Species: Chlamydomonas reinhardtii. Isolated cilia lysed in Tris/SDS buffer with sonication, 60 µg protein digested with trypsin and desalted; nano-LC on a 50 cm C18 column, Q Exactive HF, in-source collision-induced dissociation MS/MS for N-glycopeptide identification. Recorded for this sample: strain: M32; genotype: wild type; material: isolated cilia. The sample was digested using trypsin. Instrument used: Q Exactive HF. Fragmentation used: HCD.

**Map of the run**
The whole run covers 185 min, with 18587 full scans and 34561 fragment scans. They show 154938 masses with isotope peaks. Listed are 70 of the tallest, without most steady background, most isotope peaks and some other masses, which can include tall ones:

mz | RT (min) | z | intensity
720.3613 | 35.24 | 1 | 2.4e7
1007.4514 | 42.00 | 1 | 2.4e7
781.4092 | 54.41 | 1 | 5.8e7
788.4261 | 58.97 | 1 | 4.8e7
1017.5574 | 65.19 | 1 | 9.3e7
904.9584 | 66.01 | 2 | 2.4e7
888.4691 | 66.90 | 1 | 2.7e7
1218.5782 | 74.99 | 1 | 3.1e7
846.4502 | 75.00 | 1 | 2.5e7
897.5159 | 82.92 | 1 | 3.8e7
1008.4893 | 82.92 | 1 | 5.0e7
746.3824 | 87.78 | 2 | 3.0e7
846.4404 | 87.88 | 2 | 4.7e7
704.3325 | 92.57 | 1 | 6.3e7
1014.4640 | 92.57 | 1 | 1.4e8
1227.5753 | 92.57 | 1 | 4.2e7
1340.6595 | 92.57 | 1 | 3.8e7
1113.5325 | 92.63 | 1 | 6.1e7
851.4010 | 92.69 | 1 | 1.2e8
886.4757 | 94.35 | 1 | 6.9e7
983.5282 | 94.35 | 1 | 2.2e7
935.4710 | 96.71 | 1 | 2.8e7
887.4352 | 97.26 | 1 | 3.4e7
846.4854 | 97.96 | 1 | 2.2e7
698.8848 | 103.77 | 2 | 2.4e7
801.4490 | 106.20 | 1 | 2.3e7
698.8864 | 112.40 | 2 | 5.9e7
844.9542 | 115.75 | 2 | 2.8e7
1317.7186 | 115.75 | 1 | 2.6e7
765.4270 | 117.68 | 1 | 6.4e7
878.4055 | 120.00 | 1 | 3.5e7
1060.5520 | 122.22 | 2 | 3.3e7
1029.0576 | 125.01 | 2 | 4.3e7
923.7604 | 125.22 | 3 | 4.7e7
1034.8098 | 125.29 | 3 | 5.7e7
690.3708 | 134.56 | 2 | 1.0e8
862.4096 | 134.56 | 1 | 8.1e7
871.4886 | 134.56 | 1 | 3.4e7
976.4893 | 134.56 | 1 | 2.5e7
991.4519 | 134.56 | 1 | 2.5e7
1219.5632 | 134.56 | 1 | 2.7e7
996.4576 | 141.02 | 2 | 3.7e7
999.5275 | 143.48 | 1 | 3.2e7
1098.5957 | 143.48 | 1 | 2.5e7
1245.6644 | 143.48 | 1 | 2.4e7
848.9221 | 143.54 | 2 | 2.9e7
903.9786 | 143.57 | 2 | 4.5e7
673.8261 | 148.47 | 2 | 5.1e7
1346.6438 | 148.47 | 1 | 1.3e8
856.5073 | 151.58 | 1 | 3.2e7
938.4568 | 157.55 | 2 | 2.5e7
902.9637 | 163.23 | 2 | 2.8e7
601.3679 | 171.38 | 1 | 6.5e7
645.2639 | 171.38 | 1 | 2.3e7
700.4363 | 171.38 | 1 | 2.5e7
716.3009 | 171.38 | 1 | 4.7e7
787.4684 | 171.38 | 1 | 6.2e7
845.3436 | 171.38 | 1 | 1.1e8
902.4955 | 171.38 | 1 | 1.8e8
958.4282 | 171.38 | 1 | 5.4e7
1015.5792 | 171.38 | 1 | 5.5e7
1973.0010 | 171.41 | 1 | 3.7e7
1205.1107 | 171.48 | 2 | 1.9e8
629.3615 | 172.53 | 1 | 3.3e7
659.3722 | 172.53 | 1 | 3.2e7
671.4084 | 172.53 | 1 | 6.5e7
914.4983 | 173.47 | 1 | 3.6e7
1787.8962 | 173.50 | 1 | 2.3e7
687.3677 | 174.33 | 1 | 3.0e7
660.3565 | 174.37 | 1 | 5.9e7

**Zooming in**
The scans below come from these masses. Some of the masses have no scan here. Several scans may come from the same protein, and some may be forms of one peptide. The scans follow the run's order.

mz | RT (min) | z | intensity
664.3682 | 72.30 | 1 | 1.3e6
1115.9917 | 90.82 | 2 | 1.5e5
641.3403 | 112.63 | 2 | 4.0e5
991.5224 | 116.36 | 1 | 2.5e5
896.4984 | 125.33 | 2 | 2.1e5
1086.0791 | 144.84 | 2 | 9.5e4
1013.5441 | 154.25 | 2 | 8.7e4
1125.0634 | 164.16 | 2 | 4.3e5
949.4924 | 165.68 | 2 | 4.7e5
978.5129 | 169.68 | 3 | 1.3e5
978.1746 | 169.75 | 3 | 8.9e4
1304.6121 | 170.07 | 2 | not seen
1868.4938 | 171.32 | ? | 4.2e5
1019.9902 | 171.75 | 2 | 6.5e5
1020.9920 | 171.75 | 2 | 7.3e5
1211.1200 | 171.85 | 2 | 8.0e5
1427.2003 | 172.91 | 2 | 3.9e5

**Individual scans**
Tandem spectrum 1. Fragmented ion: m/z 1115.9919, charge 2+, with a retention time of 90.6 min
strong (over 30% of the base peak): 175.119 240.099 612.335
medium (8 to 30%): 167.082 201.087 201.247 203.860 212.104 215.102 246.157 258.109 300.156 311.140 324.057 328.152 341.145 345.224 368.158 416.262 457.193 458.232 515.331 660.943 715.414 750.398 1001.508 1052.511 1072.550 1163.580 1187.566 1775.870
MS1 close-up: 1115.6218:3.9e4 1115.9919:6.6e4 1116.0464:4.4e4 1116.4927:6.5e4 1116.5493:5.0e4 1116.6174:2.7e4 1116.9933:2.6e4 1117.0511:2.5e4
Top candidate: [+42.0106]-ADVEDDSGGGVDAGGGDAEVAVAR
Reliability: 90%
From: Uncharacterized protein (CHLRE_15g639100v5, A0A2K3CWR1)
Annotated peaks: 175.119 = y1 | 246.157 = y2 | 345.224 = y3 | 416.262 = y4 | 515.331 = y5 | 715.414 = y7 | 1001.508 = y11 | 1072.550 = y12 | 1187.566 = y13 | 328.152 = b3 | 457.193 = b4 | 201.087 = a2 | 300.156 = a3 | 215.102 = internal DV

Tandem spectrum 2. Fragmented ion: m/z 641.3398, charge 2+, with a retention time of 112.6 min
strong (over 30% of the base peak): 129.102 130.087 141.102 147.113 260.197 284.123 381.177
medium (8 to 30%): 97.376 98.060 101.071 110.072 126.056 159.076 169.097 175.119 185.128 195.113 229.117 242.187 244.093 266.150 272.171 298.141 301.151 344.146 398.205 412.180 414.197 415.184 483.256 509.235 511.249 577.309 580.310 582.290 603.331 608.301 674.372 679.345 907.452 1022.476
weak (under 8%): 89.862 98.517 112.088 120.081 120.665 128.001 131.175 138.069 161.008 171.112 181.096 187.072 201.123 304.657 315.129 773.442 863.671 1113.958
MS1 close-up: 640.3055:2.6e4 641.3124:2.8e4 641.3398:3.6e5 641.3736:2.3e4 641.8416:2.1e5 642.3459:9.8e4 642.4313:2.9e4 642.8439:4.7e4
Top candidate: PPADQVALDDLK
Reliability: 99%
From: AAA+ ATPase domain-containing protein (CHLRE_02g107050v5, A0A2K3E2P7)
Annotated peaks: 147.113 = y1 | 260.197 = y2 | 603.331 = y5 | 674.372 = y6 | 773.442 = y7 | 195.113 = b2 | 266.150 = b3 | 381.177 = b4 | 509.235 = b5 | 608.301 = b6 | 679.345 = b7 | 907.452 = b9 | 1022.476 = b10 | 129.102 = y1-H2O | 130.087 = y1-NH3 | 242.187 = y2-H2O | 580.310 = a6 | 284.123 = internal PAD | 315.129 = internal ADQ | 344.146 = internal LDD | 412.180 = internal PADQ | 414.197 = internal ADQV | 415.184 = internal ALDD | 511.249 = internal PADQV | 582.290 = internal PADQVA | 101.071 = Imm-Q

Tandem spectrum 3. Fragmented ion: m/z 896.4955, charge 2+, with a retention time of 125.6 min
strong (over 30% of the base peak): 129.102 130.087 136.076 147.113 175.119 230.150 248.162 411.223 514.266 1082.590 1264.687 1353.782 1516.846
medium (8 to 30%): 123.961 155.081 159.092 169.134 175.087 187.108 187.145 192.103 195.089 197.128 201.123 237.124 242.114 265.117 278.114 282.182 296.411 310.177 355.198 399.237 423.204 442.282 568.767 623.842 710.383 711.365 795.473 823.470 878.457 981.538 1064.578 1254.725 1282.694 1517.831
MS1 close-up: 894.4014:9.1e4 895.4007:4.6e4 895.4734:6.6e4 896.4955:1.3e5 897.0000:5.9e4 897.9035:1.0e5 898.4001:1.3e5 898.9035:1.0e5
Top candidate: ELRDPVISATLSVYTK
Reliability: 99%
From: AAA+ ATPase domain-containing protein (CHLRE_02g107050v5, A0A2K3E2P7)
Annotated peaks: 147.113 = y1 | 248.162 = y2 | 411.223 = y3 | 399.237 = b3 | 514.266 = b4 | 710.383 = b6 | 823.470 = b7 | 981.538 = b9 | 1082.590 = b10 | 1282.694 = b12 | 129.102 = y1-H2O | 130.087 = y1-NH3 | 230.150 = y2-H2O | 1064.578 = b10-H2O | 1264.687 = b12-H2O | 795.473 = a7 | 169.134 = internal PV-CO | 187.108 = internal SV | 197.128 = internal PV | 201.123 = internal IS | 237.124 = internal YT-CO | 265.117 = internal YT | 136.076 = Imm-Y

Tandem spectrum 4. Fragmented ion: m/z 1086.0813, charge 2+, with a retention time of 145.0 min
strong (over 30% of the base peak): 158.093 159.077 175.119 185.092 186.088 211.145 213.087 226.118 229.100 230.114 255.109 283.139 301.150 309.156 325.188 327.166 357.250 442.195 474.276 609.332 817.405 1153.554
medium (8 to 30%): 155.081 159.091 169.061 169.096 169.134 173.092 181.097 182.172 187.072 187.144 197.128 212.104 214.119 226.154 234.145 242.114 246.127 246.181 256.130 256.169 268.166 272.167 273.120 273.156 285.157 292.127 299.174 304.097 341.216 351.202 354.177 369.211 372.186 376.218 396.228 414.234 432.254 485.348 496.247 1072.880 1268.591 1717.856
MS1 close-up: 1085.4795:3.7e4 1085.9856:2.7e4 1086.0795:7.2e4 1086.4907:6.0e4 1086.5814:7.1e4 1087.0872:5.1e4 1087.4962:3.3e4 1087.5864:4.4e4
Top candidate: no reliable match

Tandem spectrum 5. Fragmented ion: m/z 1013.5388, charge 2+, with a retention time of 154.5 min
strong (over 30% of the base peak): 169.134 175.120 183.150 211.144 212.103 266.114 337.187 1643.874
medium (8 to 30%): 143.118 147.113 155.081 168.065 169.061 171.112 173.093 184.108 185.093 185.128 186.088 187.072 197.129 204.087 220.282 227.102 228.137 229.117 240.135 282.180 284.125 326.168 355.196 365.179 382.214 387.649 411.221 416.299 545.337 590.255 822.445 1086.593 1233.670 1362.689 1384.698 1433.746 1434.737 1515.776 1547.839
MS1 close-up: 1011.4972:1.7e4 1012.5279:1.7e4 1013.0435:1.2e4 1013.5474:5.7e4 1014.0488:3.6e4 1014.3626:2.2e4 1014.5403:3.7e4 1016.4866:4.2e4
Top candidate: EGPVPLAEFNALQDELRK
Reliability: 99%
From: AAA+ ATPase domain-containing protein (CHLRE_02g107050v5, A0A2K3E2P7)
Annotated peaks: 147.113 = y1 | 416.299 = y3 | 545.337 = y4 | 1086.593 = y9 | 1233.670 = y10 | 1362.689 = y11 | 1433.746 = y12 | 1643.874 = y14 | 822.445 = y14++ | 187.072 = b2 | 284.125 = b3 | 169.061 = b2-H2O | 266.114 = b3-H2O | 365.179 = b4-H2O | 282.180 = internal PLA

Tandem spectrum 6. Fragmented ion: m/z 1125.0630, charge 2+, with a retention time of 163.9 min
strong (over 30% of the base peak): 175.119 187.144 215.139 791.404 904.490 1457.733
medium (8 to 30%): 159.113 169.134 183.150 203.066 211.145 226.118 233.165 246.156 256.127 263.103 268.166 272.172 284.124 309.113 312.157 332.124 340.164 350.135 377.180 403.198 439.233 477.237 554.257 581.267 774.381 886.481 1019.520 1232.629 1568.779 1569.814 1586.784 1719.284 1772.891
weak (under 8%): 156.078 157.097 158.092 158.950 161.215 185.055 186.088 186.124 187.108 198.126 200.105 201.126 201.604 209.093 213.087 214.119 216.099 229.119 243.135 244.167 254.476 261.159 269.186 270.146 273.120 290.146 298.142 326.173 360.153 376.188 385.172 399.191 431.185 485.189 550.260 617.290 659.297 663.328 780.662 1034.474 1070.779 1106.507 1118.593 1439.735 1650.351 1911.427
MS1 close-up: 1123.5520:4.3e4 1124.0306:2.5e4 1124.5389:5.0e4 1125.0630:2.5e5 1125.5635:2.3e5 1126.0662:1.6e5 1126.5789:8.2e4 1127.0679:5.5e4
Top candidate: TLFDSVEPQNVDLPLGFSDR
Reliability: 99%
From: AAA+ ATPase domain-containing protein (CHLRE_02g107050v5, A0A2K3E2P7)
Annotated peaks: 175.119 = y1 | 290.146 = y2 | 377.180 = y3 | 581.267 = y5 | 791.404 = y7 | 904.490 = y8 | 1019.520 = y9 | 1118.593 = y10 | 1232.629 = y11 | 1457.733 = y13 | 1586.784 = y14 | 1772.891 = y16 | 215.139 = b2 | 477.237 = b4 | 663.328 = b6 | 158.092 = y1-NH3 | 273.120 = y2-NH3 | 360.153 = y3-NH3 | 886.481 = y8-H2O | 1439.735 = y13-H2O | 1568.779 = y14-H2O | 187.144 = a2 | 159.113 = internal SV-CO | 183.150 = internal LP-CO | 185.055 = internal DS-H2O | 186.124 = internal NV-CO | 187.108 = internal SV | 198.126 = internal PQ-CO | 201.126 = internal VE-CO | 203.066 = internal DS | 211.145 = internal LP | 214.119 = internal NV | 226.118 = internal PQ | 229.119 = internal VE | 233.165 = internal LF-CO | 261.159 = internal LF | 263.103 = internal FD | 268.166 = internal PLG | 326.173 = internal VEP | 332.124 = internal FDS-H2O | 340.164 = internal PQN | 350.135 = internal FDS | 376.188 = internal LFD | 439.233 = internal PQNV | 554.257 = internal PQNVD | 617.290 = internal PLGFSD

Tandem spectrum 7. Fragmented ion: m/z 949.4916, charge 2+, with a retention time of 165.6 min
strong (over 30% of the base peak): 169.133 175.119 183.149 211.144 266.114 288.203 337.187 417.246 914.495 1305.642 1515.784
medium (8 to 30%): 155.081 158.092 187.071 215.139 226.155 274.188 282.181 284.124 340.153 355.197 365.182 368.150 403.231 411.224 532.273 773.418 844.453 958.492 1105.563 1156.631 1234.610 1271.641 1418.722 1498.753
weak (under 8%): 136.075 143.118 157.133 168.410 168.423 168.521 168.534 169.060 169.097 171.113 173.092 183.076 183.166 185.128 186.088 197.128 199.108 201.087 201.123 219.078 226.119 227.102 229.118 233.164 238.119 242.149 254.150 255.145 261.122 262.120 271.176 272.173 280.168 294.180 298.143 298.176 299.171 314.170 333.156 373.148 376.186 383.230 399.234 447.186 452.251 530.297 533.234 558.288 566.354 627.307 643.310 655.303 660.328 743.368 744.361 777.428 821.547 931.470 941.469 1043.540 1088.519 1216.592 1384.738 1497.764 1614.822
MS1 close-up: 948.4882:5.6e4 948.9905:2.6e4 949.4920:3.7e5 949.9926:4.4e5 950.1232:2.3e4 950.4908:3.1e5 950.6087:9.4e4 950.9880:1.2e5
Relative to scan 5, the neutral mass is about 128.09 Da lighter. Recurring here: scan 5's b2 and b3. Moved by the same mass: that scan's y3 to 288.203 (y2 here), y4 to 417.246 (y3 here), y9 to 958.492 (y8 here), y10 to 1105.563 (y9 here), y11 to 1234.610 (y10 here).
Top candidate: EGPVPLAEFNALQDELR
Reliability: 99%
From: AAA+ ATPase domain-containing protein (CHLRE_02g107050v5, A0A2K3E2P7)
Annotated peaks: 175.119 = y1 | 288.203 = y2 | 417.246 = y3 | 532.273 = y4 | 660.328 = y5 | 773.418 = y6 | 844.453 = y7 | 958.492 = y8 | 1105.563 = y9 | 1234.610 = y10 | 1305.642 = y11 | 1418.722 = y12 | 1515.784 = y13 | 187.071 = b2 | 284.124 = b3 | 158.092 = y1-NH3 | 271.176 = y2-NH3 | 399.234 = y3-H2O | 643.310 = y5-NH3 | 941.469 = y8-NH3 | 1216.592 = y10-H2O | 1497.764 = y13-H2O | 1498.753 = y13-NH3 | 169.060 = b2-H2O | 266.114 = b3-H2O | 365.182 = b4-H2O | 155.081 = internal GP | 157.133 = internal LA-CO | 169.133 = internal PV-CO | 173.092 = internal AE-CO | 183.076 = internal AE-H2O | 183.149 = internal PL-CO | 185.128 = internal LA | 186.088 = internal NA | 197.128 = internal PV | 201.087 = internal AE | 211.144 = internal PL | 242.149 = internal LQ | 254.150 = internal GPV | 262.120 = internal FN | 282.181 = internal PLA | 294.180 = internal PVP | 299.171 = internal NAL | 314.170 = internal LAE | 333.156 = internal FNA | 411.224 = internal PLAE | 558.288 = internal PLAEF

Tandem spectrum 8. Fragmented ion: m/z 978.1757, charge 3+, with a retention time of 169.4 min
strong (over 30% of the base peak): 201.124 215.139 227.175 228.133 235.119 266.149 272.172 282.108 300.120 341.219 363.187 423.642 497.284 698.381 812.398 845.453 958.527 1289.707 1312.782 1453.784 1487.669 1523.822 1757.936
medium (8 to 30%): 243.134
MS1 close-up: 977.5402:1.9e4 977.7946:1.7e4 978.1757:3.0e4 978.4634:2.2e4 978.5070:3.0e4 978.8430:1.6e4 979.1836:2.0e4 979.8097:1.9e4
Top candidate: ILMSGTESQLDPHAYAFLLTGGVGVAER
Reliability: 90%
From: AAA+ ATPase domain-containing protein (CHLRE_02g107050v5, A0A2K3E2P7)
Annotated peaks: 266.149 = y5++ | 845.453 = y9 | 958.527 = y10 | 1289.707 = y13 | 1523.822 = y15 | 1757.936 = y17 | 227.175 = b2 | 228.133 = internal GVA

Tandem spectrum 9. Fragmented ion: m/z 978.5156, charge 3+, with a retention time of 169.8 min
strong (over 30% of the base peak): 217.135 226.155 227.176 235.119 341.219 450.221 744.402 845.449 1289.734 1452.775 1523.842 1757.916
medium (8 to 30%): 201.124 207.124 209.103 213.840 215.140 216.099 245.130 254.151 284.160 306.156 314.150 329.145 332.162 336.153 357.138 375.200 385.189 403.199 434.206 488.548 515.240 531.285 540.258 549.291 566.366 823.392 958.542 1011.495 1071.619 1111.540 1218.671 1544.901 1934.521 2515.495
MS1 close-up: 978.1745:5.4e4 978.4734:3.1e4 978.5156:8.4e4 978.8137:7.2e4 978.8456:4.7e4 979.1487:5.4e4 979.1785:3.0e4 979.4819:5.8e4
Top candidate: ILMSGTESQLDPHAYAFLLTGGVGVAER at M+1
Reliability: 90%
From: AAA+ ATPase domain-containing protein (CHLRE_02g107050v5, A0A2K3E2P7)
Annotated peaks: 375.200 = y3 | 531.285 = y5 | 744.402 = y8 | 845.449 = y9 | 958.542 = y10 | 1071.619 = y11 | 1218.671 = y12 | 1289.734 = y13 | 1452.775 = y14 | 1523.842 = y15 | 1757.916 = y17 | 227.176 = b2 | 216.099 = internal TGG | 306.156 = internal PHA | 332.162 = internal LMS | 540.258 = internal PHAYA

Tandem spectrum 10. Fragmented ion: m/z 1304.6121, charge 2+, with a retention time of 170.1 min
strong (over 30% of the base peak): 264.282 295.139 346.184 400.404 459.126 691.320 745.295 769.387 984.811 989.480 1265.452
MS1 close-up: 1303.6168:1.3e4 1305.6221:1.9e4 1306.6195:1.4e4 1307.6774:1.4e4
Top candidate: GWTIDGLPNDSFSIDNAIMVDNGR at M+1
Reliability: 35%
Not ruled out: GWTIDGLPN[+0.9840]DSFSIDNAIMVDNGR, 25%; another sequence or form, 40%
A deamidated peptide is hard to tell from a heavier isotope of the unmodified one.
From: AAA+ ATPase domain-containing protein (CHLRE_02g107050v5, A0A2K3E2P7), if the peptide is right
Annotated peaks (first sequence): 346.184 = y3 | 691.320 = y6 | 989.480 = y9

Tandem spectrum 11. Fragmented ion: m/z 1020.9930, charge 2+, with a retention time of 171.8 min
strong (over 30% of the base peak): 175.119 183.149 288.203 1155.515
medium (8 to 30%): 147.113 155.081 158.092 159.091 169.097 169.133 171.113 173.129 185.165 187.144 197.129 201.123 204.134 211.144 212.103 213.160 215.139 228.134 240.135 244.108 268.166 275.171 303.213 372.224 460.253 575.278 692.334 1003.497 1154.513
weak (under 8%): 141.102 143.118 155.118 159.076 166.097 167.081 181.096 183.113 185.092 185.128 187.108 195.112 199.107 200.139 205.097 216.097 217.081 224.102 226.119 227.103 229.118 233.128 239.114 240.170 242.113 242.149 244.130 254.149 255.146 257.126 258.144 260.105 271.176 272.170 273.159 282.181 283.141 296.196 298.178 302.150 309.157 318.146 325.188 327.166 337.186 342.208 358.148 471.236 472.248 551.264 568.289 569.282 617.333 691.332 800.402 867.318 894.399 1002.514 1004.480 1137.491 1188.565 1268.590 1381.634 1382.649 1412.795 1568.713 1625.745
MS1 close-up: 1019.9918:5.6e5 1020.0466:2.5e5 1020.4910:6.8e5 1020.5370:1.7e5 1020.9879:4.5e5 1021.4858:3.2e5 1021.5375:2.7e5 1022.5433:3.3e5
Top candidate: FGPIGWNIPYGFDDGDLR at M+2
Reliability: 65%
Not ruled out: FGPIGWN[+0.9840]IPYGFDDGDLR at M+1, 30%
A deamidated peptide is hard to tell from a heavier isotope of the unmodified one.
From: AAA+ ATPase domain-containing protein (CHLRE_02g107050v5, A0A2K3E2P7)
Annotated peaks (first sequence): 175.119 = y1 | 288.203 = y2 | 460.253 = y4 | 575.278 = y5 | 894.399 = y8 | 1154.513 = y10 | 1381.634 = y12 | 205.097 = b2 | 302.150 = b3 | 158.092 = y1-NH3 | 271.176 = y2-NH3 | 1137.491 = y10-NH3 | 268.166 = internal GPI | 318.146 = internal PYG | 325.188 = internal NIP | 358.148 = internal GWN | 471.236 = internal IGWN | 568.289 = internal PIGWN | 159.091 = Imm-W | 1155.515 = y10 isotope | 1382.649 = y12 isotope

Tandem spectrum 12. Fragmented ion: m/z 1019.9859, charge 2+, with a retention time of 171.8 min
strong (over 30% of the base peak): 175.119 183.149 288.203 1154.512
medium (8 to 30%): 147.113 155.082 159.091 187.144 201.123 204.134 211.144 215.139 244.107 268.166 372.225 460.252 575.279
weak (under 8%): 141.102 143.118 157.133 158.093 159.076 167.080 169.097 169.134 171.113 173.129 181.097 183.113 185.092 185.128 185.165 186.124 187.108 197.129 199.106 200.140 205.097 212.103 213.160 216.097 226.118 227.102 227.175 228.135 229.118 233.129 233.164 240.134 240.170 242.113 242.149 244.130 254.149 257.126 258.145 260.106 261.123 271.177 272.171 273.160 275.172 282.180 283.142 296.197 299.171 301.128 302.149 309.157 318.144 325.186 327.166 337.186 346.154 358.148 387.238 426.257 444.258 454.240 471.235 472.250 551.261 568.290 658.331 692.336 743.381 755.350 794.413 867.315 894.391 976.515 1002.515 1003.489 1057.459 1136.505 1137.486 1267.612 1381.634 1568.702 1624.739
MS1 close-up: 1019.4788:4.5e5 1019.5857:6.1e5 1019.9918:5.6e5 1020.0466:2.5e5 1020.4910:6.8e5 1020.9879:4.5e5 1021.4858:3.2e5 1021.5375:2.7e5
Top candidate: FGPIGWNIPYGFDDGDLR
Reliability: 99%
From: AAA+ ATPase domain-containing protein (CHLRE_02g107050v5, A0A2K3E2P7)
Annotated peaks: 175.119 = y1 | 288.203 = y2 | 460.252 = y4 | 575.279 = y5 | 894.391 = y8 | 1057.459 = y9 | 1154.512 = y10 | 1381.634 = y12 | 1624.739 = y14 | 205.097 = b2 | 302.149 = b3 | 472.250 = b5 | 658.331 = b6 | 158.093 = y1-NH3 | 271.177 = y2-NH3 | 1136.505 = y10-H2O | 1137.486 = y10-NH3 | 454.240 = b5-H2O | 755.350 = b7-NH3 | 444.258 = a5 | 268.166 = internal GPI | 318.144 = internal PYG | 325.186 = internal NIP | 471.235 = internal IGWN | 568.290 = internal PIGWN | 159.091 = Imm-W

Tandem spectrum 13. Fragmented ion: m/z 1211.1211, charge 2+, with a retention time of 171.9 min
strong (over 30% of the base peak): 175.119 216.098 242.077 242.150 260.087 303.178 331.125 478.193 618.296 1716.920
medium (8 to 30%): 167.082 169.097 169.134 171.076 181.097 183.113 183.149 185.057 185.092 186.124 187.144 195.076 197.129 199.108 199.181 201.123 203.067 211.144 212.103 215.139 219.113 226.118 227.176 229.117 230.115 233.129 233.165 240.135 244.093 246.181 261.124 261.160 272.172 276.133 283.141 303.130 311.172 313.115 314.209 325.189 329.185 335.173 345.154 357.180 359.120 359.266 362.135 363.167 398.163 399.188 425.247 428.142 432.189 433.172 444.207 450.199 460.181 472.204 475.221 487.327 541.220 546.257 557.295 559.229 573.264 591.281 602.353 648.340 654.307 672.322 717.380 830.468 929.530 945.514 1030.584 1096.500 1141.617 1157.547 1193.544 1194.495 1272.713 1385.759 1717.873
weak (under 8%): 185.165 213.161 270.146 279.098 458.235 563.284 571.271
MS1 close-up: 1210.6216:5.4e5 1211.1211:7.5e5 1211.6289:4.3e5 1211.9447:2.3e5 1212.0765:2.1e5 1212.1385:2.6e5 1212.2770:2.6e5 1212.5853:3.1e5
Top candidate: DSGAFILGGTDDIQ[+0.9840]TVLDDQIVK
Reliability: 70%
Not ruled out: DSGAFILGGTDDIQTVLDDQIVK at M+1, 25%
A deamidated peptide is hard to tell from a heavier isotope of the unmodified one.
From: AAA+ ATPase domain-containing protein (CHLRE_02g107050v5, A0A2K3E2P7)
Annotated peaks (first sequence): 246.181 = y2 | 359.266 = y3 | 487.327 = y4 | 602.353 = y5 | 717.380 = y6 | 830.468 = y7 | 929.530 = y8 | 1030.584 = y9 | 1272.713 = y11 | 1717.873 = y16 | 203.067 = b2 | 260.087 = b3 | 331.125 = b4 | 478.193 = b5 | 591.281 = b6 | 1141.617 = y10-H2O | 185.057 = b2-H2O | 242.077 = b3-H2O | 313.115 = b4-H2O | 460.181 = b5-H2O | 573.264 = b6-H2O | 303.130 = a4 | 450.199 = a5 | 563.284 = a6 | 216.098 = internal SGA | 276.133 = internal GAF | 314.209 = internal TVL | 329.185 = internal LGGT | 357.180 = internal DQI | 359.120 = internal DDQ | 363.167 = internal SGAF | 472.204 = internal LDDQ

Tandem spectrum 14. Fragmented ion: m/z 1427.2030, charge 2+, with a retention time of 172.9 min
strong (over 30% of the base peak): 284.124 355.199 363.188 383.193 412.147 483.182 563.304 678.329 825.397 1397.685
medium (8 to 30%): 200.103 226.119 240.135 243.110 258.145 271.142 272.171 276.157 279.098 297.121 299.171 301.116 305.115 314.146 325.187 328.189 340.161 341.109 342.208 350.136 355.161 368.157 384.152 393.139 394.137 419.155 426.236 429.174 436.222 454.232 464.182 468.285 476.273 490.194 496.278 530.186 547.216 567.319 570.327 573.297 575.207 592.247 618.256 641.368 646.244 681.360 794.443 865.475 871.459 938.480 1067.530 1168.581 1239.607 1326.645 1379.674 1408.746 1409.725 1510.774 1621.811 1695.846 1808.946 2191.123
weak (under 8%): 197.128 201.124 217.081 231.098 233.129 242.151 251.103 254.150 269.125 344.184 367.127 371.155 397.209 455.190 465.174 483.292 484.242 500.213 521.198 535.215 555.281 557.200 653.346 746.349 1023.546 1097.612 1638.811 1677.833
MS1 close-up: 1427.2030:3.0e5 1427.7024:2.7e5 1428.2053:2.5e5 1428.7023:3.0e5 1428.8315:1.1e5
Top candidate: YDNAGAAPADVLGQLASATELFDSISEK
Reliability: 99%
From: AAA+ ATPase domain-containing protein (CHLRE_02g107050v5, A0A2K3E2P7)
Annotated peaks: 276.157 = y2 | 363.188 = y3 | 476.273 = y4 | 563.304 = y5 | 678.329 = y6 | 825.397 = y7 | 938.480 = y8 | 1067.530 = y9 | 1168.581 = y10 | 1239.607 = y11 | 1326.645 = y12 | 1397.685 = y13 | 1510.774 = y14 | 1638.811 = y15 | 1695.846 = y16 | 1808.946 = y17 | 2191.123 = y21 | 279.098 = b2 | 393.139 = b3 | 464.182 = b4 | 521.198 = b5 | 592.247 = b6 | 258.145 = y2-H2O | 1379.674 = y13-H2O | 1621.811 = y15-NH3 | 1677.833 = y16-H2O | 575.207 = b6-NH3 | 646.244 = b7-NH3 | 251.103 = a2 | 200.103 = internal AGA | 240.135 = internal AAP | 243.110 = internal NAG | 271.142 = internal AGAA | 284.124 = internal PAD | 299.171 = internal LGQ | 301.116 = internal DNA | 314.146 = internal NAGA | 328.189 = internal DVL | 344.184 = internal TEL | 350.136 = internal FDS | 355.161 = internal APAD | 383.193 = internal PADV | 496.278 = internal PADVL

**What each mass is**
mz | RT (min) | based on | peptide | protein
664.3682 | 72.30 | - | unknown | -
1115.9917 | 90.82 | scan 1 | [+42.0106]-ADVEDDSGGGVDAGGGDAEVAVAR | Uncharacterized protein (A0A2K3CWR1)
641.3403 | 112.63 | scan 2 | PPADQVALDDLK | AAA+ ATPase domain-containing protein (A0A2K3E2P7)
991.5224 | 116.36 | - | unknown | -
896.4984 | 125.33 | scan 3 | ELRDPVISATLSVYTK | AAA+ ATPase domain-containing protein (A0A2K3E2P7)
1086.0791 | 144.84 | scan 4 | unknown | -
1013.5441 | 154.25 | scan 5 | EGPVPLAEFNALQDELRK | AAA+ ATPase domain-containing protein (A0A2K3E2P7)
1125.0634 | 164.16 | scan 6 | TLFDSVEPQNVDLPLGFSDR | AAA+ ATPase domain-containing protein (A0A2K3E2P7)
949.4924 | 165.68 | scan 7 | EGPVPLAEFNALQDELR | AAA+ ATPase domain-containing protein (A0A2K3E2P7)
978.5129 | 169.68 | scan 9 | ILMSGTESQLDPHAYAFLLTGGVGVAER at M+1 | AAA+ ATPase domain-containing protein (A0A2K3E2P7)
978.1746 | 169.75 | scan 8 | ILMSGTESQLDPHAYAFLLTGGVGVAER | AAA+ ATPase domain-containing protein (A0A2K3E2P7)
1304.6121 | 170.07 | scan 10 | GWTIDGLPNDSFSIDNAIMVDNGR at M+1 (only a guess) | AAA+ ATPase domain-containing protein (A0A2K3E2P7), if the peptide is right
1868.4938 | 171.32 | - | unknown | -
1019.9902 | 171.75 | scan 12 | FGPIGWNIPYGFDDGDLR | AAA+ ATPase domain-containing protein (A0A2K3E2P7)
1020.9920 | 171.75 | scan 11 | FGPIGWNIPYGFDDGDLR at M+2 (uncertain) | AAA+ ATPase domain-containing protein (A0A2K3E2P7)
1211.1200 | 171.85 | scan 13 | DSGAFILGGTDDIQ[+0.9840]TVLDDQIVK (uncertain) | AAA+ ATPase domain-containing protein (A0A2K3E2P7)
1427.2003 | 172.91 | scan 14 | YDNAGAAPADVLGQLASATELFDSISEK | AAA+ ATPase domain-containing protein (A0A2K3E2P7)

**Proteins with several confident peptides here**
- Scans 2, 3, 5, 6, 7, 8, 9, 11, 12, 13 and 14: 9 peptides of AAA+ ATPase domain-containing protein (CHLRE_02g107050v5, A0A2K3E2P7). These scans cover residues 281-298, 746-757, 808-835, 1019-1041, 2269-2284, 3419-3446, 3491-3510 and 3729-3746 of its 4185 residues. Scan 10 may belong here too.